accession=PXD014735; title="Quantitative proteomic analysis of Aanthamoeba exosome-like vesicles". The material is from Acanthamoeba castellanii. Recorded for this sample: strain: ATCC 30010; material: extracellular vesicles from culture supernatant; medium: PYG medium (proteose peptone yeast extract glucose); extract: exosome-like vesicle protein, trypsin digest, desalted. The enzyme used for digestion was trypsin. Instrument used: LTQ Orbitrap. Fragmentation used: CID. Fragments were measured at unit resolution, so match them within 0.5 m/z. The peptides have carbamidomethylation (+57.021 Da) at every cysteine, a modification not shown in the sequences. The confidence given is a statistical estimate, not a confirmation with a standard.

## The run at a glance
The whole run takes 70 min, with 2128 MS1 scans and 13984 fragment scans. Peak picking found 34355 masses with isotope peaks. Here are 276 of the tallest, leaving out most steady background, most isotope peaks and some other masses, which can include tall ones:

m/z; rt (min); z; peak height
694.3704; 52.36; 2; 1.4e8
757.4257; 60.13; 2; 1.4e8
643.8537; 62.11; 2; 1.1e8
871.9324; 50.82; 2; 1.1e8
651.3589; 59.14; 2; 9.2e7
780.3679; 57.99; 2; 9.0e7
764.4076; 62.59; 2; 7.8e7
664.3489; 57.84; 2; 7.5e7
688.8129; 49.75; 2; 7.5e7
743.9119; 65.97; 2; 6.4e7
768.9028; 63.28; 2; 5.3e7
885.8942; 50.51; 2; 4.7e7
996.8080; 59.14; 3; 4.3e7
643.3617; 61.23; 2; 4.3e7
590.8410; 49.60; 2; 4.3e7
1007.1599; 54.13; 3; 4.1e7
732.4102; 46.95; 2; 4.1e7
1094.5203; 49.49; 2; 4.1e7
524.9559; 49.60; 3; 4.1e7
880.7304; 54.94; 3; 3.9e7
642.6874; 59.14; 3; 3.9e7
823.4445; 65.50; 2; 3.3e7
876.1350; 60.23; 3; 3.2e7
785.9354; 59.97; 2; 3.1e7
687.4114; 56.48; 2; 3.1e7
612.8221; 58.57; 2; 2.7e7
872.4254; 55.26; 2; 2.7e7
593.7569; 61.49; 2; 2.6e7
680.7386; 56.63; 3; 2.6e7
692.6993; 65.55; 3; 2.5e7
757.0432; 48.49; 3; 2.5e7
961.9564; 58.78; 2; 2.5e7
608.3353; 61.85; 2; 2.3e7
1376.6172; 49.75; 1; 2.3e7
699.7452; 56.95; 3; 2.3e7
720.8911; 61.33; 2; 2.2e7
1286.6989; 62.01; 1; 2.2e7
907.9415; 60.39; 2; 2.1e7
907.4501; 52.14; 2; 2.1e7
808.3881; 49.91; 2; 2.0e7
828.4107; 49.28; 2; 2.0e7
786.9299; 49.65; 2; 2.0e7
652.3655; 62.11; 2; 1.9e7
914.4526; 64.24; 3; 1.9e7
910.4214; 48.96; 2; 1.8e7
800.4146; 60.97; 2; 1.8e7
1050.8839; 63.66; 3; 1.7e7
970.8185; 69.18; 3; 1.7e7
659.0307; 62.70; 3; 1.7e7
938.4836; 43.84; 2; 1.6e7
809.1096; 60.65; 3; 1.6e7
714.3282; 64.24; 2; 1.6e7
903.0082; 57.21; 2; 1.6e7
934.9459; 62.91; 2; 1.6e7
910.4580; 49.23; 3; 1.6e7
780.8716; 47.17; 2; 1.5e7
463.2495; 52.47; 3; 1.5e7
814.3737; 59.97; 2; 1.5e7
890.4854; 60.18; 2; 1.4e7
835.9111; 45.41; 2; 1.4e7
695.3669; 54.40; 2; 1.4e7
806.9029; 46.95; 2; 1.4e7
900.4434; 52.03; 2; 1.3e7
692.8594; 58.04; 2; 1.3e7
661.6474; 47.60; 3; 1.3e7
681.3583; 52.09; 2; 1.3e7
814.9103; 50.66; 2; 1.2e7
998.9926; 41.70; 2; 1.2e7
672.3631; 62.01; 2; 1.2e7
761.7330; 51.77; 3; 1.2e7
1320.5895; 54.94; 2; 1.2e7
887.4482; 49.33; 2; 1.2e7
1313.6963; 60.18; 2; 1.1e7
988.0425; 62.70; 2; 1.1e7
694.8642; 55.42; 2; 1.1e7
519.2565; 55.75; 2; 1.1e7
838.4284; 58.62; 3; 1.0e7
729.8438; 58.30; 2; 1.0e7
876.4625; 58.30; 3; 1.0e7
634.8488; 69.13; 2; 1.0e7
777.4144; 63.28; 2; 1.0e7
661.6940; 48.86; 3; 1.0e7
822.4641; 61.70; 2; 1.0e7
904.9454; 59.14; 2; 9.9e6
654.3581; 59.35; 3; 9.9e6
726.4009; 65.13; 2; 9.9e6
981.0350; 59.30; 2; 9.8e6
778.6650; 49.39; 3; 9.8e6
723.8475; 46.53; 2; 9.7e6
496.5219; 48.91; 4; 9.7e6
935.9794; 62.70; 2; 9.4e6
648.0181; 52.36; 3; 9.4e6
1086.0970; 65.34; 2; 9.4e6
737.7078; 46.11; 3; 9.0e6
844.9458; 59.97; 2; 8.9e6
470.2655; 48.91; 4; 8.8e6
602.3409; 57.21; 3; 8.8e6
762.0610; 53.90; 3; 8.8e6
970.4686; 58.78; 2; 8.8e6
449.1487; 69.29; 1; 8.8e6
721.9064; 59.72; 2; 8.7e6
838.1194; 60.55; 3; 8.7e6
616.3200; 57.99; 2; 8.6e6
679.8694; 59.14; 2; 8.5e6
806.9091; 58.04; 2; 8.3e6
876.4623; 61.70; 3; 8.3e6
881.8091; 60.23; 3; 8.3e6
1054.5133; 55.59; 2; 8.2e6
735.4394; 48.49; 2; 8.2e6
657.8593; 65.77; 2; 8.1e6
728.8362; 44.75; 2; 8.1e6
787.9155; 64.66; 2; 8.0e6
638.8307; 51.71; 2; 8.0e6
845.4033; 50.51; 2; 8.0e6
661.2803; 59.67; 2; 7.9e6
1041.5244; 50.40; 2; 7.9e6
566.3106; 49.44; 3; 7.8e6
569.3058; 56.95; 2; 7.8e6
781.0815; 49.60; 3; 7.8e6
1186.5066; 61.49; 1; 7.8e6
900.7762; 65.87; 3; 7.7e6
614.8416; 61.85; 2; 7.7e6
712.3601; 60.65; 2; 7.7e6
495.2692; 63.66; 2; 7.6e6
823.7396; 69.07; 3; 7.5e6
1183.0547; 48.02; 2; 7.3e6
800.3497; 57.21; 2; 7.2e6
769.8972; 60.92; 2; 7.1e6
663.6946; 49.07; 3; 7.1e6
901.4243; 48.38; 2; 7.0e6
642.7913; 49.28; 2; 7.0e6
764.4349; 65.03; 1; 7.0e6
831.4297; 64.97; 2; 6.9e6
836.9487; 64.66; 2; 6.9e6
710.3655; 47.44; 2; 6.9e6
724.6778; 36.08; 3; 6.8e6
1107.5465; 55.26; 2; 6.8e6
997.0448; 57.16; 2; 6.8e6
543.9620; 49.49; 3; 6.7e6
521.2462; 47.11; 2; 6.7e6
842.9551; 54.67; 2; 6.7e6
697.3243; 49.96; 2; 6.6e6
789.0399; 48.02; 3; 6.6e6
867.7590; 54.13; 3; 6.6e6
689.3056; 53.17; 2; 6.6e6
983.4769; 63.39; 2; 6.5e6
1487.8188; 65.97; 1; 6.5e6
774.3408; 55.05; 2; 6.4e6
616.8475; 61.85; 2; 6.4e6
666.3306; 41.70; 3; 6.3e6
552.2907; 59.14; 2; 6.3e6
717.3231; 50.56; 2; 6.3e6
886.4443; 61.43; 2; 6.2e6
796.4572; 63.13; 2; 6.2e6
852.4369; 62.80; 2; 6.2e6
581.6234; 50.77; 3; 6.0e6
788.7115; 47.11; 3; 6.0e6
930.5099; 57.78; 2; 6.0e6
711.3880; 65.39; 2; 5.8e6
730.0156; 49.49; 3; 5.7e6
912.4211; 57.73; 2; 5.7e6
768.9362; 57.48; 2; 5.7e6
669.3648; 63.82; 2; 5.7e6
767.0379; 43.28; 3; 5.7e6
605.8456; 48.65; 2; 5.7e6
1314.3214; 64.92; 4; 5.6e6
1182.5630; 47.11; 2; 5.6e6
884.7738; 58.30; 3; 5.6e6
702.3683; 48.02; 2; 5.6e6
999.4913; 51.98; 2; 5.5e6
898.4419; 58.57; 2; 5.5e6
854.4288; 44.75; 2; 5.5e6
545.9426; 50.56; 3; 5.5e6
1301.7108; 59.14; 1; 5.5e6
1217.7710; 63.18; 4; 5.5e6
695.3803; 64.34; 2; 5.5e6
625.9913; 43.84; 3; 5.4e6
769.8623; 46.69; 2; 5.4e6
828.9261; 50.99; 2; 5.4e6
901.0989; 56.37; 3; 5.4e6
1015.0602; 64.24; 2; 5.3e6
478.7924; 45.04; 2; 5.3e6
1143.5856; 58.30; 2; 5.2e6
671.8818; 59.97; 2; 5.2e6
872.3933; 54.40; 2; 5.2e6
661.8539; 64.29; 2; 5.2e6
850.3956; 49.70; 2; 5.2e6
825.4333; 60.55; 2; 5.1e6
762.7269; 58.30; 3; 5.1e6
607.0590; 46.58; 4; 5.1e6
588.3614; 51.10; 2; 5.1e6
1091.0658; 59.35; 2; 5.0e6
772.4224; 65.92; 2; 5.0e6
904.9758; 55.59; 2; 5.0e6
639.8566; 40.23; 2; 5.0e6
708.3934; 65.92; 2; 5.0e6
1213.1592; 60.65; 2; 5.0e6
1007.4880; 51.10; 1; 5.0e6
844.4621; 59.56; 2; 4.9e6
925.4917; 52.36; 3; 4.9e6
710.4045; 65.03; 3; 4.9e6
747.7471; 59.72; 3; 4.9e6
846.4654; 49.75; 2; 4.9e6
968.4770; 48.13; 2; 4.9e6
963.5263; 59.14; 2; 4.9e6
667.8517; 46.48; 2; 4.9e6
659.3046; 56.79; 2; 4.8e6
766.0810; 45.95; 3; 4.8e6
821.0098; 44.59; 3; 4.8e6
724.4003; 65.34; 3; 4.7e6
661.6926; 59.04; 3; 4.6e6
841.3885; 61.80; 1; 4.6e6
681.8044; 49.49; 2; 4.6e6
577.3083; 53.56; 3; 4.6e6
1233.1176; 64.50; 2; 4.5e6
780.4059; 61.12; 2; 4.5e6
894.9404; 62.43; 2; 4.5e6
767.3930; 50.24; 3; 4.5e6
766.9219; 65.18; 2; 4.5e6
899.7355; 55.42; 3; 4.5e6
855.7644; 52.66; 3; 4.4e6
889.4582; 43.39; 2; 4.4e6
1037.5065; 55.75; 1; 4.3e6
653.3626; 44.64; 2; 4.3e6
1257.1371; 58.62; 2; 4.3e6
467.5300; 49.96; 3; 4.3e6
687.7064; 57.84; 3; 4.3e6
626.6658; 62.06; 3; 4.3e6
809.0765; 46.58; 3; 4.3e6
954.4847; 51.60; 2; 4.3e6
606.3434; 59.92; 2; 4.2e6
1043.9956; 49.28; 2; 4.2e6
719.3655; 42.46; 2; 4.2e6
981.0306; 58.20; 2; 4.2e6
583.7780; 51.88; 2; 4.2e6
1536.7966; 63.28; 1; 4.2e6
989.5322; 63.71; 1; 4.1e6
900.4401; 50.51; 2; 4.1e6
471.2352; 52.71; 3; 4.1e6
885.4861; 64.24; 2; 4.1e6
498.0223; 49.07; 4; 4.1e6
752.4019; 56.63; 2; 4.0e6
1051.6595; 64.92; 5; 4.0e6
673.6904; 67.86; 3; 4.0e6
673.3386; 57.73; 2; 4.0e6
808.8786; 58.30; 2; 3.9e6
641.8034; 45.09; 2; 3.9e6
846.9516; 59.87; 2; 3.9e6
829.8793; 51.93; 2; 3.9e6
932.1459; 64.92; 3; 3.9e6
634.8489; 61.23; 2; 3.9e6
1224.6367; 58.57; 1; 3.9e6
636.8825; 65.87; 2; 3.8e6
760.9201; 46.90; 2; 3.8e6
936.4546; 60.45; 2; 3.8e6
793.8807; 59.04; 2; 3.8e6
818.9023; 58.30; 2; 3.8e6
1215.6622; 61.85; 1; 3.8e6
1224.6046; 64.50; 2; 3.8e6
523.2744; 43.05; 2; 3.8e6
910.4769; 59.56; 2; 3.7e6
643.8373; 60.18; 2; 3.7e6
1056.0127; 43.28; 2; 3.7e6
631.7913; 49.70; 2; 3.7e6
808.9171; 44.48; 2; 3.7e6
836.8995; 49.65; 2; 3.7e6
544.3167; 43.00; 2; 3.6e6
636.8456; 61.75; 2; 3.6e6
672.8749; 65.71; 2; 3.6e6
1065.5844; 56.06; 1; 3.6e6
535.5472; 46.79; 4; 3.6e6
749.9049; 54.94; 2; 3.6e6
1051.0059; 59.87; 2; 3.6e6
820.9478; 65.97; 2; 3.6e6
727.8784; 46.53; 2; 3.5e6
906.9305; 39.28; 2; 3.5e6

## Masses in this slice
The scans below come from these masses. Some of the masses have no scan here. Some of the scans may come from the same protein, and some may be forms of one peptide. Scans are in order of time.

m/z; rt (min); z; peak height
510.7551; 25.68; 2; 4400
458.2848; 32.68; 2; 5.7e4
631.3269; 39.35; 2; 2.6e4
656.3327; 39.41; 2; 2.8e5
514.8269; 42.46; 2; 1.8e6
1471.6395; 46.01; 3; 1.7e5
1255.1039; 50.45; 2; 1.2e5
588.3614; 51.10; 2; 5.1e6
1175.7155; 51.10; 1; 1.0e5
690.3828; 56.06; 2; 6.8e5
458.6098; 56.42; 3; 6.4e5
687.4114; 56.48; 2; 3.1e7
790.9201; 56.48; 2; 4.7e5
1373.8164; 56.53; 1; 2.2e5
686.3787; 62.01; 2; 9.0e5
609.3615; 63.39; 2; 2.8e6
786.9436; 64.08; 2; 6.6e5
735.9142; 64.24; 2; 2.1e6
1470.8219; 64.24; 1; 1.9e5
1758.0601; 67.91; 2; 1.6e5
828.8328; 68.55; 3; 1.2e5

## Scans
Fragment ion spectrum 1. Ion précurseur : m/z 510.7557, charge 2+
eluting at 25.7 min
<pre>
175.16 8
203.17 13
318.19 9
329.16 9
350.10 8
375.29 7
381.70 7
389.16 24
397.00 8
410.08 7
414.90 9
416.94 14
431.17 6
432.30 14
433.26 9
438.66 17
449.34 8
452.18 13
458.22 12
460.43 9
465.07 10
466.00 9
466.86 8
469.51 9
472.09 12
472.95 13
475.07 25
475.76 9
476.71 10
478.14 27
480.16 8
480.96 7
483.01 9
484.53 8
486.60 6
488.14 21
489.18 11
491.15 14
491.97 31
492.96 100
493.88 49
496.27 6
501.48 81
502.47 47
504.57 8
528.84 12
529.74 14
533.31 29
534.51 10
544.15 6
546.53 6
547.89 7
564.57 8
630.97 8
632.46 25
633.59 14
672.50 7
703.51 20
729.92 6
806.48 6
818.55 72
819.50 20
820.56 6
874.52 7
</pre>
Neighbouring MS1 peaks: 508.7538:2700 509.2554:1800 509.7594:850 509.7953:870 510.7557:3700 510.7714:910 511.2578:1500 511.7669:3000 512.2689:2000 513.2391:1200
What each peak is: 375.29 y(3), 432.30 y(4), 533.31 y(5), 632.46 y(6), 703.51 y(7), 818.55 y(8), 203.17 b(2), 318.19 b(3), 389.16 b(4), 488.14 b(5), 874.52 b(9), 175.16 a(2), 501.48 parent-18^2, 819.50 y(8)+i
Best match: AMDAVTGEVK [secure]
Source protein: Leucine-binding protein domain-containing protein (ACA1_279470, L8H749)

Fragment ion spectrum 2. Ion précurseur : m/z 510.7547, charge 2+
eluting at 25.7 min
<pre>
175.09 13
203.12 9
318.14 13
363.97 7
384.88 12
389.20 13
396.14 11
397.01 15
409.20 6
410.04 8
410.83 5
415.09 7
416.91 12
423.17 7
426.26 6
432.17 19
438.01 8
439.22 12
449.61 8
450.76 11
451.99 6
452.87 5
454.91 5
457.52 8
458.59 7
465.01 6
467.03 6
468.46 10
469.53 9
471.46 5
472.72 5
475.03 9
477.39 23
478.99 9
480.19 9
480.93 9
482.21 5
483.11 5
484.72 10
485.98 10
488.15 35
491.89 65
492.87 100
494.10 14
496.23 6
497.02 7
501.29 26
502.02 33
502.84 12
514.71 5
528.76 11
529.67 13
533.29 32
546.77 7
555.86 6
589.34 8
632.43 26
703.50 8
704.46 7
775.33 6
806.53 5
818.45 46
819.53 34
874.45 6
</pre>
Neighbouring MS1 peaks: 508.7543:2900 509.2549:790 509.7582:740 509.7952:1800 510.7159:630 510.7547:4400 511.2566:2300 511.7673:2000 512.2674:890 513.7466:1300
The same precursor as scan 1 and at about the same time. The peaks in common include that scan's b(4), b(5), b(9), y(4), y(5), y(6), y(7) and y(8).
What each peak is: 432.17 y(4), 533.29 y(5), 632.43 y(6), 703.50 y(7), 818.45 y(8), 203.12 b(2), 318.14 b(3), 389.20 b(4), 488.15 b(5), 589.34 b(6), 775.33 b(8), 874.45 b(9), 175.09 a(2), 502.02 parent-18^2
Best match: AMDAVTGEVK [secure]
Source protein: Leucine-binding protein domain-containing protein (ACA1_279470, L8H749)

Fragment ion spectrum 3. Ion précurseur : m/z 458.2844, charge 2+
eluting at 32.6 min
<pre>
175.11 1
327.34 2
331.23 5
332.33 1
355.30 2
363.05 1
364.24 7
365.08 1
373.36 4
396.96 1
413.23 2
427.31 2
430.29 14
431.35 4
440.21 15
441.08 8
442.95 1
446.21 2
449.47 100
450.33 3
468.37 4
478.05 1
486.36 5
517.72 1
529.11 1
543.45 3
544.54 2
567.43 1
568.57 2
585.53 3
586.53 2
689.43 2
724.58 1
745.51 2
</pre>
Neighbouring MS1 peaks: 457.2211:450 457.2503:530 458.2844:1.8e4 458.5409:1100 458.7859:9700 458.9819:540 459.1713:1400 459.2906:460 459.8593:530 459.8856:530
What each peak is: 331.23 y(3), 430.29 y(4), 543.45 y(5), 745.51 y(7), 486.36 b(5), 585.53 b(6), 355.30 b(4)-18, 468.37 b(5)-18, 449.47 parent-18^2, 431.35 y(4)+i, 544.54 y(5)+i
Best match: LGTTIVGVR [secure]
Source protein: Leucine-binding protein domain-containing protein (ACA1_279470, L8H749)

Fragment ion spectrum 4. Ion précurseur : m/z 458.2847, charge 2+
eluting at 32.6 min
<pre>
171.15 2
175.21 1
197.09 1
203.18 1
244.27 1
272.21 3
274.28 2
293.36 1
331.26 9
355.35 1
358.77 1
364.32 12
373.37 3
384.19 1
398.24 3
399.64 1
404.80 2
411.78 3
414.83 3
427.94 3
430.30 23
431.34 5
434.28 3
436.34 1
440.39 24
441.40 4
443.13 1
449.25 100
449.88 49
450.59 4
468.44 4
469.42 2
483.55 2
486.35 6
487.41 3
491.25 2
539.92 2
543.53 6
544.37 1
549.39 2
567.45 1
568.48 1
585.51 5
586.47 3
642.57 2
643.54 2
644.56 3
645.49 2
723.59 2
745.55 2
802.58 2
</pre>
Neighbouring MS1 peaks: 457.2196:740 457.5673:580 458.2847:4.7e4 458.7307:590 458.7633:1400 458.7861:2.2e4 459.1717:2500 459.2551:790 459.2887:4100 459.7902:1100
Same precursor as scan 3 and at about the same time. Shared peaks include that scan's b(5), b(6), y(3), y(4) and y(5).
What each peak is: 331.26 y(3), 430.30 y(4), 543.53 y(5), 644.56 y(6), 802.58 y(8), 272.21 b(3), 486.35 b(5), 585.51 b(6), 364.32 y(7)-18^2, 468.44 b(5)-18, 449.25 parent-18^2, 431.34 y(4)+i, 544.37 y(5)+i
Best match: LGTTIVGVR [secure]
Source protein: Leucine-binding protein domain-containing protein (ACA1_279470, L8H749)

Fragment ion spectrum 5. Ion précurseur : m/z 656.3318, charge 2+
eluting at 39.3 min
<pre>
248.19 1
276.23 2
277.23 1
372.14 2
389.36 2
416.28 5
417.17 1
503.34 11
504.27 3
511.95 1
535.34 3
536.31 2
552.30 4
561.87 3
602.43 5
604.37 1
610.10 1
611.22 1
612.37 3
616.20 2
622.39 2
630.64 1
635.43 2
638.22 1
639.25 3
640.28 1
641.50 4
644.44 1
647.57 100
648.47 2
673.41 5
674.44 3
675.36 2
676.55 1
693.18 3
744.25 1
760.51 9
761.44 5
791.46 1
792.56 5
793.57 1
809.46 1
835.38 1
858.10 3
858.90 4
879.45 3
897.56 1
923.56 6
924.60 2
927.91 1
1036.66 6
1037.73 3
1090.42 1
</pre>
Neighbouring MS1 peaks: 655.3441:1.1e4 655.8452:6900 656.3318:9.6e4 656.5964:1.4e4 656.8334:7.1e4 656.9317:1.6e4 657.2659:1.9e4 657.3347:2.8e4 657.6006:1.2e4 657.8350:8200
What each peak is: 416.28 y(4), 503.34 y(5), 602.43 y(6), 673.41 y(7), 760.51 y(8), 923.56 y(9), 1036.66 y(10), 389.36 b(3), 552.30 b(4), 639.25 b(5), 809.46 b(7), 535.34 b(4)-17, 792.56 b(7)-17, 879.45 b(8)-17, 647.57 parent-18^2, 417.17 y(4)+i, 504.27 y(5)+i, 640.28 b(5)+i, 761.44 y(8)+i, 793.57 b(7)-17+i, 924.60 y(9)+i, 1037.73 y(10)+i
Best match: QFLYSAVSPDGK [secure]
Source protein: Leucine-binding protein domain-containing protein (ACA1_279470, L8H749)

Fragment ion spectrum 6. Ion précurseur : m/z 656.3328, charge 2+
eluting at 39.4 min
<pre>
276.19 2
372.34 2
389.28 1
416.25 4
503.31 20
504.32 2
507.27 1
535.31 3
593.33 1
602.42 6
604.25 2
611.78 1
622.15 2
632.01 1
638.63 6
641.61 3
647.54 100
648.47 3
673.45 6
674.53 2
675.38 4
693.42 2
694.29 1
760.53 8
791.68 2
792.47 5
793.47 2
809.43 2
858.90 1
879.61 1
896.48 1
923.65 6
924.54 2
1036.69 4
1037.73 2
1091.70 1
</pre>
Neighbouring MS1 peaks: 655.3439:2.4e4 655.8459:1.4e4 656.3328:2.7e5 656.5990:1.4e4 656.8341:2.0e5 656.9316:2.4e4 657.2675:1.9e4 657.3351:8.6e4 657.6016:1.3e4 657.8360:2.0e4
Same precursor as scan 5 and at about the same time. The peaks in common include scan 5's y(4), y(5), y(6), y(7), y(8), y(9) and y(10).
What each peak is: 416.25 y(4), 503.31 y(5), 602.42 y(6), 673.45 y(7), 760.53 y(8), 923.65 y(9), 1036.69 y(10), 372.34 b(3)-17, 535.31 b(4)-17, 693.42 b(6)-17, 791.68 b(7)-18, 792.47 b(7)-17, 647.54 parent-18^2, 504.32 y(5)+i, 674.53 y(7)+i, 694.29 b(6)-17+i, 793.47 b(7)-17+i, 924.54 y(9)+i, 1037.73 y(10)+i
Best match: QFLYSAVSPDGK [secure]
Source protein: Leucine-binding protein domain-containing protein (ACA1_279470, L8H749)

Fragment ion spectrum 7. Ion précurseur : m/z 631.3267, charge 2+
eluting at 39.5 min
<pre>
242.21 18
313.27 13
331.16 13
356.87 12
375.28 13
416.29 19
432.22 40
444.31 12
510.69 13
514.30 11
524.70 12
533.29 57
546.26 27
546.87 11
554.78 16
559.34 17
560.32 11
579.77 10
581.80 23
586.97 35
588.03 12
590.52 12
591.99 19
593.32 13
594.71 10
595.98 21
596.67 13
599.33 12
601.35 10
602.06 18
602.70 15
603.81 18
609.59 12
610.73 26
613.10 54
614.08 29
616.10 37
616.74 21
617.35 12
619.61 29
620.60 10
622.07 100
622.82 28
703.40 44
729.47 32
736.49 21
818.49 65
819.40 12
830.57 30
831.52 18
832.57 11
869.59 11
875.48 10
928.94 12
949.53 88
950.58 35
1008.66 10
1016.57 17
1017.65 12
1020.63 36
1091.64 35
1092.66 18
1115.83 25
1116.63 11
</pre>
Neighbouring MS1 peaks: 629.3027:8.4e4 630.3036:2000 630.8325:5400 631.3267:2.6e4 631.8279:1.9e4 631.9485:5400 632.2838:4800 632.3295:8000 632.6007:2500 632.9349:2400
Relative to scan 1, the neutral mass is about 241.14 Da heavier. Shared peaks include that scan's y(3), y(4), y(5), y(7) and y(8). Moved by the same mass: scan 1's b(2) to 444.31 (b(5) here), b(3) to 559.34 (b(6) here), b(5) to 729.47 (b(8) here).
What each peak is: 375.28 y(3), 432.22 y(4), 533.29 y(5), 703.40 y(7), 818.49 y(8), 949.53 y(9), 1020.63 y(10), 1091.64 y(11), 242.21 b(3), 313.27 b(4), 444.31 b(5), 559.34 b(6), 729.47 b(8), 830.57 b(9), 1016.57 b(11), 869.59 b(10)-18, 416.29 a(5), 622.07 parent-18^2, 819.40 y(8)+i, 831.52 b(9)+i, 950.58 y(9)+i, 1017.65 b(11)+i, 1092.66 y(11)+i
Best match: GIAAMDAVTGEVK [secure]
Source protein: Leucine-binding protein domain-containing protein (ACA1_279470, L8H749)

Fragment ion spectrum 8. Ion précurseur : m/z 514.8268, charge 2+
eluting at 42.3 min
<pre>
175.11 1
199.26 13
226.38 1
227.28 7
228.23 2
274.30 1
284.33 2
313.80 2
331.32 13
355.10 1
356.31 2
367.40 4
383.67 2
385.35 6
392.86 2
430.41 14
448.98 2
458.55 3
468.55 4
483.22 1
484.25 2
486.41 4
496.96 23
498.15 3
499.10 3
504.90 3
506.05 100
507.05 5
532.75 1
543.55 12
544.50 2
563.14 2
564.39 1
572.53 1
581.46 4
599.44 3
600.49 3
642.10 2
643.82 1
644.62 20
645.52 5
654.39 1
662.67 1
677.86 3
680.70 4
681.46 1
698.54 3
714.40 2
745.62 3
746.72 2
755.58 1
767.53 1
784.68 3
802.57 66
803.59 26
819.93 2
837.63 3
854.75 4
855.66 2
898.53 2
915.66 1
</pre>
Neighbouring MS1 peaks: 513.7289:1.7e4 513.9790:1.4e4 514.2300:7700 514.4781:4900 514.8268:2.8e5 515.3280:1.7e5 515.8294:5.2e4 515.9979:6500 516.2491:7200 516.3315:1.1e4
Against scan 4, this peptide measures about 113.08 Da heavier. Shared peaks include that scan's y(3), y(4), y(5), y(6) and y(8). Shifted by that mass: that scan's b(3) to 385.35 (b(4) here), b(5) to 599.44 (b(6) here), b(6) to 698.54 (b(7) here).
What each peak is: 331.32 y(3), 430.41 y(4), 543.55 y(5), 644.62 y(6), 745.62 y(7), 802.57 y(8), 227.28 b(2), 385.35 b(4), 486.41 b(5), 599.44 b(6), 698.54 b(7), 854.75 b(9), 784.68 y(8)-18, 367.40 b(4)-18, 581.46 b(6)-18, 837.63 b(9)-17, 199.26 a(2), 506.05 parent-18^2, 544.50 y(5)+i, 645.52 y(6)+i, 803.59 y(8)+i, 855.66 b(9)+i
Best match: LLGTTIVGVR [secure]
Source protein: Leucine-binding protein domain-containing protein (ACA1_279470, L8H749)

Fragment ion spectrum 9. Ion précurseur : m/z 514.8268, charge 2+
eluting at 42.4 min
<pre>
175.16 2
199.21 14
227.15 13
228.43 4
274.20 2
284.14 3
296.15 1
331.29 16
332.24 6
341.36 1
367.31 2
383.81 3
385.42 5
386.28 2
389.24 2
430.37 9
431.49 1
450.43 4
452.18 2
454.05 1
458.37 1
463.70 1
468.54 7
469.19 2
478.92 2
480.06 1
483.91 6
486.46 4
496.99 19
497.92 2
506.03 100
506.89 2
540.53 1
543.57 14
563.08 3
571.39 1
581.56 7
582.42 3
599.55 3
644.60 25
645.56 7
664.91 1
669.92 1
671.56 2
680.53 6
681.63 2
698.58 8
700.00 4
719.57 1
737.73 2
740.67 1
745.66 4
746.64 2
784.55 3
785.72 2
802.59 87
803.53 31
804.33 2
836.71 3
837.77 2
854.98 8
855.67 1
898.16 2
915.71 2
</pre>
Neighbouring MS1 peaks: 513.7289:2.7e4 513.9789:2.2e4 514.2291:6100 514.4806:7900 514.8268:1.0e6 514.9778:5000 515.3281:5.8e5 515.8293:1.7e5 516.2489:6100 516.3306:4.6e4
Same precursor as scan 8 and at about the same time. Recurring here: that scan's b(6), b(7), y(3), y(4), y(5), y(6), y(7) and y(8).
What each peak is: 331.29 y(3), 430.37 y(4), 543.57 y(5), 644.60 y(6), 745.66 y(7), 802.59 y(8), 915.71 y(9), 227.15 b(2), 284.14 b(3), 385.42 b(4), 486.46 b(5), 599.55 b(6), 698.58 b(7), 784.55 y(8)-18, 468.54 b(5)-18, 581.56 b(6)-18, 680.53 b(7)-18, 836.71 b(9)-18, 199.21 a(2), 506.03 parent-18^2, 431.49 y(4)+i, 582.42 b(6)-18+i, 645.56 y(6)+i, 681.63 b(7)-18+i, 746.64 y(7)+i, 803.53 y(8)+i, 837.77 b(9)-18+i
Best match: LLGTTIVGVR [secure]
Source protein: Leucine-binding protein domain-containing protein (ACA1_279470, L8H749)

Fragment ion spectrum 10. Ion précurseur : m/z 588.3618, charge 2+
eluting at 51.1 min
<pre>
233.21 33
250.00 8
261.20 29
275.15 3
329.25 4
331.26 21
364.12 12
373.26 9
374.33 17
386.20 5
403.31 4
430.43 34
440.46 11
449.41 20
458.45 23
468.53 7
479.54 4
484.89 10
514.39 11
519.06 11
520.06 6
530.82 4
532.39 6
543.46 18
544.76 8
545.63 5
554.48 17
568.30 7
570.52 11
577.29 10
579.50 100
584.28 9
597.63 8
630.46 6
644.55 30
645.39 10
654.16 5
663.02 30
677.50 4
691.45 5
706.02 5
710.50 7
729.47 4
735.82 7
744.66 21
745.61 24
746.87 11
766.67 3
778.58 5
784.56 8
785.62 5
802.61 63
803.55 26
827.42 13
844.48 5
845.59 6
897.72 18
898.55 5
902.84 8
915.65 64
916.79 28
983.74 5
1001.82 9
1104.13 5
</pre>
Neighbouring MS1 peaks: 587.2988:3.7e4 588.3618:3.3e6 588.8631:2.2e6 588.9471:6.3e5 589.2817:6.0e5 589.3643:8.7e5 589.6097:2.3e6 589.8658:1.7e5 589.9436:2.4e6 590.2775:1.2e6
Against scan 8, this peptide measures about 147.07 Da heavier. Recurring here: that scan's y(3), y(4), y(5), y(6), y(7) and y(8). Moved by the same mass: that scan's b(2) to 374.33 (b(3) here), b(4) to 532.39 (b(5) here), b(7) to 845.59 (b(8) here), b(9) to 1001.82 (b(10) here).
What each peak is: 331.26 y(3), 430.43 y(4), 543.46 y(5), 644.55 y(6), 745.61 y(7), 373.26 y(7)^2, 802.61 y(8), 915.65 y(9), 458.45 y(9)^2, 261.20 b(2), 374.33 b(3), 532.39 b(5), 845.59 b(8), 1001.82 b(10), 784.56 y(8)-18, 897.72 y(9)-18, 449.41 y(9)-18^2, 514.39 b(5)-18, 729.47 b(7)-17, 983.74 b(10)-18, 233.21 a(2), 403.31 a(4), 579.50 parent-18^2, 645.39 y(6)+i, 803.55 y(8)+i, 916.79 y(9)+i
Best match: FLLGTTIVGVR [secure]
Source protein: Leucine-binding protein domain-containing protein (ACA1_279470, L8H749)

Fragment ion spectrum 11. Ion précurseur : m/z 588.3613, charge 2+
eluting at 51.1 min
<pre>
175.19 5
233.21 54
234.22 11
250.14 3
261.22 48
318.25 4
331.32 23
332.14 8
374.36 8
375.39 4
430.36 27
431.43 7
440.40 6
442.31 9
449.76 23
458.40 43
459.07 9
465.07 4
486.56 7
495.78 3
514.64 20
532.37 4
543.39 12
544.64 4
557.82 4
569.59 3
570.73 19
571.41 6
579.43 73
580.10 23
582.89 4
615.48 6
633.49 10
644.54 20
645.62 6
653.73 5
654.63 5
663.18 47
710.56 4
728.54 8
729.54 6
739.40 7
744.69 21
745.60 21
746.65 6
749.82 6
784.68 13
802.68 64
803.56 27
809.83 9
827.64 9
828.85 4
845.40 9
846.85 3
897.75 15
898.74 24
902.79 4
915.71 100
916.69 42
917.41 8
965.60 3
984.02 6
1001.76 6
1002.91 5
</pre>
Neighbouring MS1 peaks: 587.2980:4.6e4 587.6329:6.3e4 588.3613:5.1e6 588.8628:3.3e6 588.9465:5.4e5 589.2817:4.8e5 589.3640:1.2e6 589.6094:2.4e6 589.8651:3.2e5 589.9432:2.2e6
The same precursor as scan 10 and at about the same time. The peaks in common include scan 10's y(3), y(4), y(5), y(6), y(7), y(8), y(9) and y(9)^2.
What each peak is: 175.19 y(1), 331.32 y(3), 430.36 y(4), 543.39 y(5), 644.54 y(6), 745.60 y(7), 802.68 y(8), 915.71 y(9), 458.40 y(9)^2, 261.22 b(2), 374.36 b(3), 532.37 b(5), 633.49 b(6), 902.79 b(9), 1001.76 b(10), 897.75 y(9)-18, 898.74 y(9)-17, 615.48 b(6)-18, 827.64 b(8)-18, 233.21 a(2), 579.43 parent-18^2, 645.62 y(6)+i, 803.56 y(8)+i, 916.69 y(9)+i, 1002.91 b(10)+i
Best match: FLLGTTIVGVR [secure]
Source protein: Leucine-binding protein domain-containing protein (ACA1_279470, L8H749)

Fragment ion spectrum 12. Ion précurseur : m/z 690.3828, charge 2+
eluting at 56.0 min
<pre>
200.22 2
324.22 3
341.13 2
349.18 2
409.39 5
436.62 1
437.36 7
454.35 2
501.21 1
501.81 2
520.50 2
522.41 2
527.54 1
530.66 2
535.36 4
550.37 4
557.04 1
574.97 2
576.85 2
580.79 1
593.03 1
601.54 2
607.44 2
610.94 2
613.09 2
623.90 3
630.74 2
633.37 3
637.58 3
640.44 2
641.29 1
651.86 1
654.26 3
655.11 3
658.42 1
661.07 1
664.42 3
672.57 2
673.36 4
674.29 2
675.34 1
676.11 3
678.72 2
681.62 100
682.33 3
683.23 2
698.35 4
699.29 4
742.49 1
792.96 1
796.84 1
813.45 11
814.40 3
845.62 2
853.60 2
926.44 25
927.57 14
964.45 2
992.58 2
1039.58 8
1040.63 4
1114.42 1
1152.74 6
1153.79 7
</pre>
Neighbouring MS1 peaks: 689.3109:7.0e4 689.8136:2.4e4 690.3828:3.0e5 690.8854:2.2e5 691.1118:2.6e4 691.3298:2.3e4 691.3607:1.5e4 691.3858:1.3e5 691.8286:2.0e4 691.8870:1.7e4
What each peak is: 349.18 y(3), 535.36 y(4), 698.35 y(5), 813.45 y(6), 926.44 y(7), 1039.58 y(8), 1152.74 y(9), 576.85 y(9)^2, 324.22 b(3)-17, 437.36 b(4)-17, 550.37 b(5)-17, 664.42 b(6)-18, 681.62 parent-18^2, 814.40 y(6)+i, 927.57 y(7)+i, 1040.63 y(8)+i
Best match: QVLIIDYWTTK [secure]
Source protein: Leucine-binding protein domain-containing protein (ACA1_279470, L8H749)

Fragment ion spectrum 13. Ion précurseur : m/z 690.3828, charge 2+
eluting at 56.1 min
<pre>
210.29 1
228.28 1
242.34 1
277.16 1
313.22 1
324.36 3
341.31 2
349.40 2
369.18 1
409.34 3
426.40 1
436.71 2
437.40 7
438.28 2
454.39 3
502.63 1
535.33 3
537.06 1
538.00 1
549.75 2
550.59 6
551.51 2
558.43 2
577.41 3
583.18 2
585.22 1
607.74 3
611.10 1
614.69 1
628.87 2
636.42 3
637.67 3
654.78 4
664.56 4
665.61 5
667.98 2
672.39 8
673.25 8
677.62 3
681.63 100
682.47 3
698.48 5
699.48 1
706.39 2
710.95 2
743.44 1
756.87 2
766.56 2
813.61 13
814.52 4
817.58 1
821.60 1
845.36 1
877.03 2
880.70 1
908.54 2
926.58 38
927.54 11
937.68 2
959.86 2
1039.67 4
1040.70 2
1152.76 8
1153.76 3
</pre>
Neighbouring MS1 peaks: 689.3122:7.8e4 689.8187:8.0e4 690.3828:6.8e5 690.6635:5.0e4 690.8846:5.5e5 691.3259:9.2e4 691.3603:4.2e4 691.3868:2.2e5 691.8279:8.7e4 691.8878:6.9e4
Same precursor as scan 12 and at about the same time. The peaks in common include scan 12's y(3), y(4), y(5), y(6), y(7), y(8) and y(9).
What each peak is: 349.40 y(3), 535.33 y(4), 698.48 y(5), 813.61 y(6), 926.58 y(7), 1039.67 y(8), 1152.76 y(9), 341.31 b(3), 454.39 b(4), 908.54 y(7)-18, 324.36 b(3)-17, 437.40 b(4)-17, 550.59 b(5)-17, 664.56 b(6)-18, 665.61 b(6)-17, 681.63 parent-18^2, 438.28 b(4)-17+i, 551.51 b(5)-17+i, 699.48 y(5)+i, 814.52 y(6)+i, 927.54 y(7)+i, 1040.70 y(8)+i, 1153.76 y(9)+i
Best match: QVLIIDYWTTK [secure]
Source protein: Leucine-binding protein domain-containing protein (ACA1_279470, L8H749)

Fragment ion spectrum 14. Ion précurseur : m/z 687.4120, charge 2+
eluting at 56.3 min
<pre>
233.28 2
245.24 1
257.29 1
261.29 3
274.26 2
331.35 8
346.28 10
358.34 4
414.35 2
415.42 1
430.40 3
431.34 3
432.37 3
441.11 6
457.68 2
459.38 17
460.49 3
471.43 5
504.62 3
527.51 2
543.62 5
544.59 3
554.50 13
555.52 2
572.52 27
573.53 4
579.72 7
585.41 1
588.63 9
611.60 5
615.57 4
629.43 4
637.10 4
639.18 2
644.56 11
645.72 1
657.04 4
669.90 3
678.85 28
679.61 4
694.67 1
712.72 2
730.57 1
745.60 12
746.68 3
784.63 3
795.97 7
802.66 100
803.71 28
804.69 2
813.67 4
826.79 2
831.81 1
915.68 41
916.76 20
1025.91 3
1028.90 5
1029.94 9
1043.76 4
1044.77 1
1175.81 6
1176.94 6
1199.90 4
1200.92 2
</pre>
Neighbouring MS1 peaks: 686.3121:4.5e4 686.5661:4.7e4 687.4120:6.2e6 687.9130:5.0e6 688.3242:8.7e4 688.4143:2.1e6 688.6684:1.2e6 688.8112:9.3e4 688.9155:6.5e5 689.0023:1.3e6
Against scan 10, this peptide measures about 198.10 Da heavier. Recurring here: scan 10's y(3), y(4), y(5), y(6), y(7), y(8) and y(9). Moved by the same mass: that scan's b(2) to 459.38 (b(4) here), b(3) to 572.52 (b(5) here), b(5) to 730.57 (b(7) here), b(8) to 1043.76 (b(10) here), b(10) to 1199.90 (b(12) here).
What each peak is: 331.35 y(3), 430.40 y(4), 543.62 y(5), 644.56 y(6), 745.60 y(7), 802.66 y(8), 915.68 y(9), 1028.90 y(10), 1175.81 y(11), 588.63 y(11)^2, 637.10 y(12)^2, 346.28 b(3), 459.38 b(4), 572.52 b(5), 629.43 b(6), 730.57 b(7), 1043.76 b(10), 1199.90 b(12), 784.63 y(8)-18, 554.50 b(5)-18, 611.60 b(6)-18, 813.67 b(8)-18, 678.85 parent-18^2, 460.49 b(4)+i, 555.52 b(5)-18+i, 573.53 b(5)+i, 645.72 y(6)+i, 746.68 y(7)+i, 803.71 y(8)+i, 916.76 y(9)+i, 1044.77 b(10)+i, 1200.92 b(12)+i
Best match: TPFLLGTTIVGVR [secure]
Source protein: Leucine-binding protein domain-containing protein (ACA1_279470, L8H749)

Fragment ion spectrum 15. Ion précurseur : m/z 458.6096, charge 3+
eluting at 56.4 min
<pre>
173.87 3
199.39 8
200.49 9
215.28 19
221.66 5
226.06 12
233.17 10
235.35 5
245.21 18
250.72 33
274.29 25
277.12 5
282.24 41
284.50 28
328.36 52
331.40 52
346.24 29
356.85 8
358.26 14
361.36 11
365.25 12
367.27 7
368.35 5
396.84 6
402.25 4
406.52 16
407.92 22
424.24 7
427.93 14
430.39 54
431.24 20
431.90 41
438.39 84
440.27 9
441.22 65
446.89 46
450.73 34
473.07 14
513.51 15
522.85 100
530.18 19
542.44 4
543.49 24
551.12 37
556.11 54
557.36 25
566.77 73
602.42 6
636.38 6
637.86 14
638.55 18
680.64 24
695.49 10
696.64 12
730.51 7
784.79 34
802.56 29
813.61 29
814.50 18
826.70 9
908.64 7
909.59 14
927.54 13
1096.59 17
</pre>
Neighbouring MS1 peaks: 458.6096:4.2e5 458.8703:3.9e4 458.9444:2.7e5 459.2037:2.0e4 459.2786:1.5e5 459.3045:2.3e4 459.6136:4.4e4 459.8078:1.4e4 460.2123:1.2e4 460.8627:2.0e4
Same neutral mass as scan 14, at another charge and at about the same time. Shared peaks include scan 14's b(3), b(7), y(3), y(4), y(5) and y(8).
What each peak is: 274.29 y(2), 331.40 y(3), 430.39 y(4), 543.49 y(5), 802.56 y(8), 199.39 b(2), 346.24 b(3), 173.87 b(3)^2, 730.51 b(7), 473.07 b(9)^2, 551.12 b(11)^2, 356.85 b(7)-18^2, 513.51 b(10)-18^2, 431.24 y(4)+i
Best match: TPFLLGTTIVGVR [secure]
Source protein: Leucine-binding protein domain-containing protein (ACA1_279470, L8H749)

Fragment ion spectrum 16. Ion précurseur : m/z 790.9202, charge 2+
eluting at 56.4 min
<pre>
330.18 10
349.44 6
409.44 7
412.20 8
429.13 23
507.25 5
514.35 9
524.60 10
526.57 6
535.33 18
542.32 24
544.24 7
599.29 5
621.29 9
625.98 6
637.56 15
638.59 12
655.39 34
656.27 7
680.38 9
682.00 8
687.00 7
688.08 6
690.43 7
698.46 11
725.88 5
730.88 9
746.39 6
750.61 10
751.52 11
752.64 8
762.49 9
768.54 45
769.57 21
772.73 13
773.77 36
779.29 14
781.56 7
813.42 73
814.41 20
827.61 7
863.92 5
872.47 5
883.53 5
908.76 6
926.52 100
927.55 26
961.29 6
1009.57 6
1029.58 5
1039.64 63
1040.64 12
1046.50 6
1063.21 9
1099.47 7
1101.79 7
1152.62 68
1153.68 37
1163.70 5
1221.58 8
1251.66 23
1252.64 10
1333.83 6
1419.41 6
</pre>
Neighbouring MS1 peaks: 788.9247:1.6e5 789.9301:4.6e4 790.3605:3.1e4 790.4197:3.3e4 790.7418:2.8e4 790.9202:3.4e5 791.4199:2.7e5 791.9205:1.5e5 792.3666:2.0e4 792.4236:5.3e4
Relative to scan 12, the neutral mass is about 201.07 Da heavier. Shared peaks include that scan's y(4), y(5), y(6), y(7), y(8) and y(9).
What each peak is: 535.33 y(4), 698.46 y(5), 813.42 y(6), 926.52 y(7), 1039.64 y(8), 1152.62 y(9), 1251.66 y(10), 690.43 y(11)^2, 330.18 b(3), 429.13 b(4), 542.32 b(5), 655.39 b(6), 768.54 b(7), 883.53 b(8), 1046.50 b(9), 1333.83 b(11), 680.38 y(5)-18, 412.20 b(4)-17, 751.52 b(7)-17, 1029.58 b(9)-17, 514.35 a(5), 656.27 b(6)+i, 769.57 b(7)+i, 814.41 y(6)+i, 927.55 y(7)+i, 1040.64 y(8)+i, 1153.68 y(9)+i, 1252.64 y(10)+i
Best match: NSQVLIIDYWTTK [secure]
Source protein: Leucine-binding protein domain-containing protein (ACA1_279470, L8H749)

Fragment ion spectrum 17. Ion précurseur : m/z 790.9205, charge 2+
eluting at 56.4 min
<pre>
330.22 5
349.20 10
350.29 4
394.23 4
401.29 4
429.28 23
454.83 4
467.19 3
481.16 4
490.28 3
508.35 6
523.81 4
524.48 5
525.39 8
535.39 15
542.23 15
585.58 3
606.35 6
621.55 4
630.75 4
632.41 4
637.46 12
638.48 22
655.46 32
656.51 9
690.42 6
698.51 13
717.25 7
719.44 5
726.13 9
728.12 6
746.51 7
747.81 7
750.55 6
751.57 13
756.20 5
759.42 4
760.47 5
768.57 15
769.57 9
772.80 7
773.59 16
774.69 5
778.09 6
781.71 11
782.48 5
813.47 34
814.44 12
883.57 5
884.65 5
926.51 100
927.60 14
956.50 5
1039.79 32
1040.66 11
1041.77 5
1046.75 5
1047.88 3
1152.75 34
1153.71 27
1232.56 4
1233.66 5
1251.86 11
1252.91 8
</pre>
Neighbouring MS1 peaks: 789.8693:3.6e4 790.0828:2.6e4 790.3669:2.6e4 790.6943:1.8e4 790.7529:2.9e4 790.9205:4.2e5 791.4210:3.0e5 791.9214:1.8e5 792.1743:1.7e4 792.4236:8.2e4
Same precursor as scan 16 and at about the same time. Recurring here: scan 16's y(4), y(5), y(6), y(7), y(8), y(9), y(10) and y(11)^2.
What each peak is: 349.20 y(3), 535.39 y(4), 698.51 y(5), 813.47 y(6), 926.51 y(7), 1039.79 y(8), 1152.75 y(9), 1251.86 y(10), 690.42 y(11)^2, 330.22 b(3), 429.28 b(4), 542.23 b(5), 655.46 b(6), 768.57 b(7), 883.57 b(8), 1046.75 b(9), 524.48 b(5)-18, 525.39 b(5)-17, 637.46 b(6)-18, 638.48 b(6)-17, 750.55 b(7)-18, 751.57 b(7)-17, 401.29 a(4), 656.51 b(6)+i, 769.57 b(7)+i, 814.44 y(6)+i, 927.60 y(7)+i, 1040.66 y(8)+i, 1047.88 b(9)+i, 1153.71 y(9)+i, 1252.91 y(10)+i
Best match: NSQVLIIDYWTTK [secure]
Source protein: Leucine-binding protein domain-containing protein (ACA1_279470, L8H749)

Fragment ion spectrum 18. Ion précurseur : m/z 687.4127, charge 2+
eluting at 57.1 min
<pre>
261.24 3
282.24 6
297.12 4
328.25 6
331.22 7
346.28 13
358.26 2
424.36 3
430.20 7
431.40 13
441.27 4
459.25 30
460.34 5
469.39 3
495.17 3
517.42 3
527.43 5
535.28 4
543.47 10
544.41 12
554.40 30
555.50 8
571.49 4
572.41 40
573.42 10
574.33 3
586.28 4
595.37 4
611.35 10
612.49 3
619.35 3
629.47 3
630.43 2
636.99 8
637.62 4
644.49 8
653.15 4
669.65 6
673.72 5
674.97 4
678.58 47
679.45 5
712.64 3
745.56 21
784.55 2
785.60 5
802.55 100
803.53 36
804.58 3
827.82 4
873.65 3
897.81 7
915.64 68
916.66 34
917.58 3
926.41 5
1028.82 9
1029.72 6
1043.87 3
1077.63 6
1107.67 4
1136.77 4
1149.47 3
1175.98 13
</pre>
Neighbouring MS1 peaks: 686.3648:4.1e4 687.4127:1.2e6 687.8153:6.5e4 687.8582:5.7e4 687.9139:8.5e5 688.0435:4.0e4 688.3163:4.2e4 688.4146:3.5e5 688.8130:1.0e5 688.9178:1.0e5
Same precursor as scan 14. The peaks in common include scan 14's y(5), y(6), y(7), y(8), y(9), y(10), y(11) and y(12)^2.
What each peak is: 331.22 y(3), 543.47 y(5), 644.49 y(6), 745.56 y(7), 802.55 y(8), 915.64 y(9), 1028.82 y(10), 1175.98 y(11), 636.99 y(12)^2, 346.28 b(3), 459.25 b(4), 572.41 b(5), 629.47 b(6), 784.55 y(8)-18, 785.60 y(8)-17, 328.25 b(3)-18, 441.27 b(4)-18, 554.40 b(5)-18, 611.35 b(6)-18, 431.40 a(4), 544.41 a(5), 678.58 parent-18^2, 460.34 b(4)+i, 555.50 b(5)-18+i, 573.42 b(5)+i, 612.49 b(6)-18+i, 803.53 y(8)+i, 916.66 y(9)+i, 1029.72 y(10)+i
Best match: TPFLLGTTIVGVR [secure]
Source protein: Leucine-binding protein domain-containing protein (ACA1_279470, L8H749)

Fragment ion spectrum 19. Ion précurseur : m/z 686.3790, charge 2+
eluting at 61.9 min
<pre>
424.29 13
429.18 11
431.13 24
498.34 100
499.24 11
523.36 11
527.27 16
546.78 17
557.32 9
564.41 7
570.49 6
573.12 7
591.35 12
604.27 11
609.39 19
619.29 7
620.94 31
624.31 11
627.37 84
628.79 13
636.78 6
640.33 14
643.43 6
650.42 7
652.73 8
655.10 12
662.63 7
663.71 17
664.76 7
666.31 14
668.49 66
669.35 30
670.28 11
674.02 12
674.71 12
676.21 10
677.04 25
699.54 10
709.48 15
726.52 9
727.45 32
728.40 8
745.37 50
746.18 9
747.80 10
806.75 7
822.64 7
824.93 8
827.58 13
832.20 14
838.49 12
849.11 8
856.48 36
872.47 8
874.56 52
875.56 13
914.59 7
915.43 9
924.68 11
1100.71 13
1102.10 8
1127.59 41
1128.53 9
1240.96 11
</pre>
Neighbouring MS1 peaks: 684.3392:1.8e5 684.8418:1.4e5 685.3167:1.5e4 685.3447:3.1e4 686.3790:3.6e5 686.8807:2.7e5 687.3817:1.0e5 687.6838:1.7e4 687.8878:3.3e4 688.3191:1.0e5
What each peak is: 498.34 y(5), 627.37 y(6), 726.52 y(7), 827.58 y(8), 914.59 y(9), 1100.71 y(10), 745.37 b(7), 874.56 b(8), 1127.59 b(11), 609.39 y(6)-18, 527.27 b(5)-18, 727.45 b(7)-18, 856.48 b(8)-18, 499.24 y(5)+i, 728.40 b(7)-18+i, 746.18 b(7)+i, 875.56 b(8)+i, 1128.53 b(11)+i
Best match: GLTWSTVEPGVLI [secure]
Source protein: Leucine-binding protein domain-containing protein (ACA1_279470, L8H749)

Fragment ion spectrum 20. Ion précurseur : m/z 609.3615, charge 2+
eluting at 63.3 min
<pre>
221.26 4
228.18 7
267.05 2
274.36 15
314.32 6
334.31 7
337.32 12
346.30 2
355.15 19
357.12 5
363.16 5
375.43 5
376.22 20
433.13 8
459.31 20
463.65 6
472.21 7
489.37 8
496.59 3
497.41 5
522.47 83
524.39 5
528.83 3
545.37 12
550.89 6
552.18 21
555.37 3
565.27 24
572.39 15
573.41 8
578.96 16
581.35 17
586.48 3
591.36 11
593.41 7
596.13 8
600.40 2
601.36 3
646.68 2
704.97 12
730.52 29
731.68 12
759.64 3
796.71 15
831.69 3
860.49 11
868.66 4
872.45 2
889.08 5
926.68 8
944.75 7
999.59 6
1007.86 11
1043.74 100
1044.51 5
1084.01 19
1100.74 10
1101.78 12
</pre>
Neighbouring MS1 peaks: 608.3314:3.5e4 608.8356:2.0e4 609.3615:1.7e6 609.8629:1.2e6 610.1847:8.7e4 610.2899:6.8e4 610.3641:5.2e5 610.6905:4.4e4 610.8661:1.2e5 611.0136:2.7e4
Relative to scan 15, the neutral mass is about 156.10 Da lighter. The peaks in common include scan 15's b(3) and b(7). Moved by the same mass: that scan's y(4) to 274.36 (y(3) here).
What each peak is: 274.36 y(3), 759.64 y(8), 346.30 b(3), 459.31 b(4), 572.39 b(5), 730.52 b(7), 831.69 b(8), 944.75 b(9), 1043.74 b(10), 1100.74 b(11), 555.37 b(5)-17, 926.68 b(9)-18, 600.40 parent-18^2, 731.68 b(7)+i
Best match: TPFLLGTTIVGV [secure]
Source protein: Leucine-binding protein domain-containing protein (ACA1_279470, L8H749)

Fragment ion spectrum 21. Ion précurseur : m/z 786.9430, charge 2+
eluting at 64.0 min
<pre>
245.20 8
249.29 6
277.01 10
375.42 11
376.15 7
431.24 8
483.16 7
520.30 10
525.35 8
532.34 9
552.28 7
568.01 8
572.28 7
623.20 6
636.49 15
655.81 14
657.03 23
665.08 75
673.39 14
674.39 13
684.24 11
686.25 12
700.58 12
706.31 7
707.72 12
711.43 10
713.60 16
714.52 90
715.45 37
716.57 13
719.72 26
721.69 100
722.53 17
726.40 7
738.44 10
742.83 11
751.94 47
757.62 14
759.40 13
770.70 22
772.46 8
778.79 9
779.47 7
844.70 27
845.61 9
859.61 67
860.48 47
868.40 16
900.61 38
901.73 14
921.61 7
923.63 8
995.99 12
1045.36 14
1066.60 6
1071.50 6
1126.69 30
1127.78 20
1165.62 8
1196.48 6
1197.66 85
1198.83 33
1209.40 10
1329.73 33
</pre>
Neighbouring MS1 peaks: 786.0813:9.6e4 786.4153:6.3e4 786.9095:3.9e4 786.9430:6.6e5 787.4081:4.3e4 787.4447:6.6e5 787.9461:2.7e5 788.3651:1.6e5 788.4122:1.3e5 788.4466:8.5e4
What each peak is: 245.20 y(2), 673.39 y(6), 859.61 y(7), 1126.69 y(10), 1197.66 y(11), 277.01 b(2), 376.15 b(3), 714.52 b(7), 900.61 b(8), 249.29 a(2), 715.45 b(7)+i, 860.48 y(7)+i, 901.73 b(8)+i, 1127.78 y(10)+i, 1198.83 y(11)+i
Best match: YIVAPAVWNSQVLI [uncertain]
Source protein: Leucine-binding protein domain-containing protein (ACA1_279470, L8H749), if the peptide is right

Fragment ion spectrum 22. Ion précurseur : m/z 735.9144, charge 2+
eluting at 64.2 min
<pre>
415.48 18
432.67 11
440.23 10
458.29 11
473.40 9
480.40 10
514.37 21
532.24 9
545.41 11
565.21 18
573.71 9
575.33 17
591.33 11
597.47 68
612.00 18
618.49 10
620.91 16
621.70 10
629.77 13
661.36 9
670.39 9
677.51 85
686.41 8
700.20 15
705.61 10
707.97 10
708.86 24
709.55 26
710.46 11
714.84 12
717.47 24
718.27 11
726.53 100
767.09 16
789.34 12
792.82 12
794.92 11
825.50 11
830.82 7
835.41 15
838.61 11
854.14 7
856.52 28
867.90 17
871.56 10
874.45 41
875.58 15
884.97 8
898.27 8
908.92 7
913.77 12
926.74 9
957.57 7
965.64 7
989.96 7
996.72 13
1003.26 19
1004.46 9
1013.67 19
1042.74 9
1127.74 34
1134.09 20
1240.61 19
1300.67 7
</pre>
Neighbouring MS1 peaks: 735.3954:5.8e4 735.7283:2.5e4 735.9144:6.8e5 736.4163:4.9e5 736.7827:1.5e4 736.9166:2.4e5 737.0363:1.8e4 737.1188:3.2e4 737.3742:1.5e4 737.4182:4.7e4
Compared with scan 19, the neutral mass is about 99.07 Da heavier. Recurring here: scan 19's b(8) and b(11). Moved by the same mass: scan 19's y(5) to 597.47 (y(6) here), y(6) to 726.53 (y(7) here), y(7) to 825.50 (y(8) here), y(8) to 926.74 (y(9) here), y(9) to 1013.67 (y(10) here).
What each peak is: 597.47 y(6), 726.53 y(7), 825.50 y(8), 926.74 y(9), 1013.67 y(10), 1300.67 y(12), 458.29 b(4), 545.41 b(5), 874.45 b(8), 1127.74 b(11), 440.23 b(4)-18, 856.52 b(8)-18, 717.47 a(7), 875.58 b(8)+i
Best match: GLTWSTVEPGVLIV [secure]
Source protein: Leucine-binding protein domain-containing protein (ACA1_279470, L8H749)

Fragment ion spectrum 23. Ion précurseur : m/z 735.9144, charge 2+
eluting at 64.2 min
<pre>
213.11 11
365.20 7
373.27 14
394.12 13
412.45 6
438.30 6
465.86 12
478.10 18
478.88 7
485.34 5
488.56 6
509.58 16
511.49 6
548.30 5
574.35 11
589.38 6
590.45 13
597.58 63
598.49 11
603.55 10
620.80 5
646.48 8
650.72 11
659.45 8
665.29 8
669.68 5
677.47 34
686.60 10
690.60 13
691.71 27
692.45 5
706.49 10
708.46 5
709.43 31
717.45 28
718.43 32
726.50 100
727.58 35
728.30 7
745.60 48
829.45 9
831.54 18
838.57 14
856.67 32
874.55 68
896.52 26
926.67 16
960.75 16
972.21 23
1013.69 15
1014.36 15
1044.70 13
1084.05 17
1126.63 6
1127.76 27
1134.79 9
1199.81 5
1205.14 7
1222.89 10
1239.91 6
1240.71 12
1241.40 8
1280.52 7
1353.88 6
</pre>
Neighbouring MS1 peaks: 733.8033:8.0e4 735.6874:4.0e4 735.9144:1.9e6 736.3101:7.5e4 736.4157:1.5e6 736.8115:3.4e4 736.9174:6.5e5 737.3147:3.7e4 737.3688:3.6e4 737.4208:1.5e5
Same precursor as scan 22 and at about the same time. Shared peaks include that scan's b(8), b(11), y(6), y(7), y(9) and y(10).
What each peak is: 597.58 y(6), 726.50 y(7), 926.67 y(9), 1013.69 y(10), 1199.81 y(11), 646.48 b(6), 745.60 b(7), 874.55 b(8), 1127.76 b(11), 1240.71 b(12), 1353.88 b(13), 708.46 y(7)-18, 598.49 y(6)+i
Best match: GLTWSTVEPGVLIV [secure]
Source protein: Leucine-binding protein domain-containing protein (ACA1_279470, L8H749)

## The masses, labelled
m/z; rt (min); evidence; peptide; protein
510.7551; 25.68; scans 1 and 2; AMDAVTGEVK; Leucine-binding protein domain-containing protein (L8H749)
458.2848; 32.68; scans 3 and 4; LGTTIVGVR; Leucine-binding protein domain-containing protein (L8H749)
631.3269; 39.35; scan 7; GIAAMDAVTGEVK; Leucine-binding protein domain-containing protein (L8H749)
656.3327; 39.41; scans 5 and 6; QFLYSAVSPDGK; Leucine-binding protein domain-containing protein (L8H749)
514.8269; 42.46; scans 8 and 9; LLGTTIVGVR; Leucine-binding protein domain-containing protein (L8H749)
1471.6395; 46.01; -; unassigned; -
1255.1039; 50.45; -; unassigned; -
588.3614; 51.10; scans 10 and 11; FLLGTTIVGVR; Leucine-binding protein domain-containing protein (L8H749)
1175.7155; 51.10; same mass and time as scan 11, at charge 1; FLLGTTIVGVR; Leucine-binding protein domain-containing protein (L8H749)
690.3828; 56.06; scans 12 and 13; QVLIIDYWTTK; Leucine-binding protein domain-containing protein (L8H749)
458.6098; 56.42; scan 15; TPFLLGTTIVGVR; Leucine-binding protein domain-containing protein (L8H749)
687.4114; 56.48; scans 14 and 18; TPFLLGTTIVGVR; Leucine-binding protein domain-containing protein (L8H749)
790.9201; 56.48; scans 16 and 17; NSQVLIIDYWTTK; Leucine-binding protein domain-containing protein (L8H749)
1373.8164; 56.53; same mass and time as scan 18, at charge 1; TPFLLGTTIVGVR; Leucine-binding protein domain-containing protein (L8H749)
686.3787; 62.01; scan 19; GLTWSTVEPGVLI; Leucine-binding protein domain-containing protein (L8H749)
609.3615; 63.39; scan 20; TPFLLGTTIVGV; Leucine-binding protein domain-containing protein (L8H749)
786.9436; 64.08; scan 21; YIVAPAVWNSQVLI (only a guess); Leucine-binding protein domain-containing protein (L8H749), if the peptide is right
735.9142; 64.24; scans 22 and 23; GLTWSTVEPGVLIV; Leucine-binding protein domain-containing protein (L8H749)
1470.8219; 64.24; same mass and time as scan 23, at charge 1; GLTWSTVEPGVLIV; Leucine-binding protein domain-containing protein (L8H749)
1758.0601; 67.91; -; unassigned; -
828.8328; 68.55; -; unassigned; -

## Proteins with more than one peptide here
- Scans 1, 2, 3, 4, 5, 6, 7, 8, 9, 10, 11, 12, 13, 14, 15, 16, 17, 18, 19, 20, 22 and 23: 12 peptides of Leucine-binding protein domain-containing protein (ACA1_279470, L8H749). These scans cover residues 196-235, 265-276 and 285-297 of its 586 residues. Scan 21 may belong here too.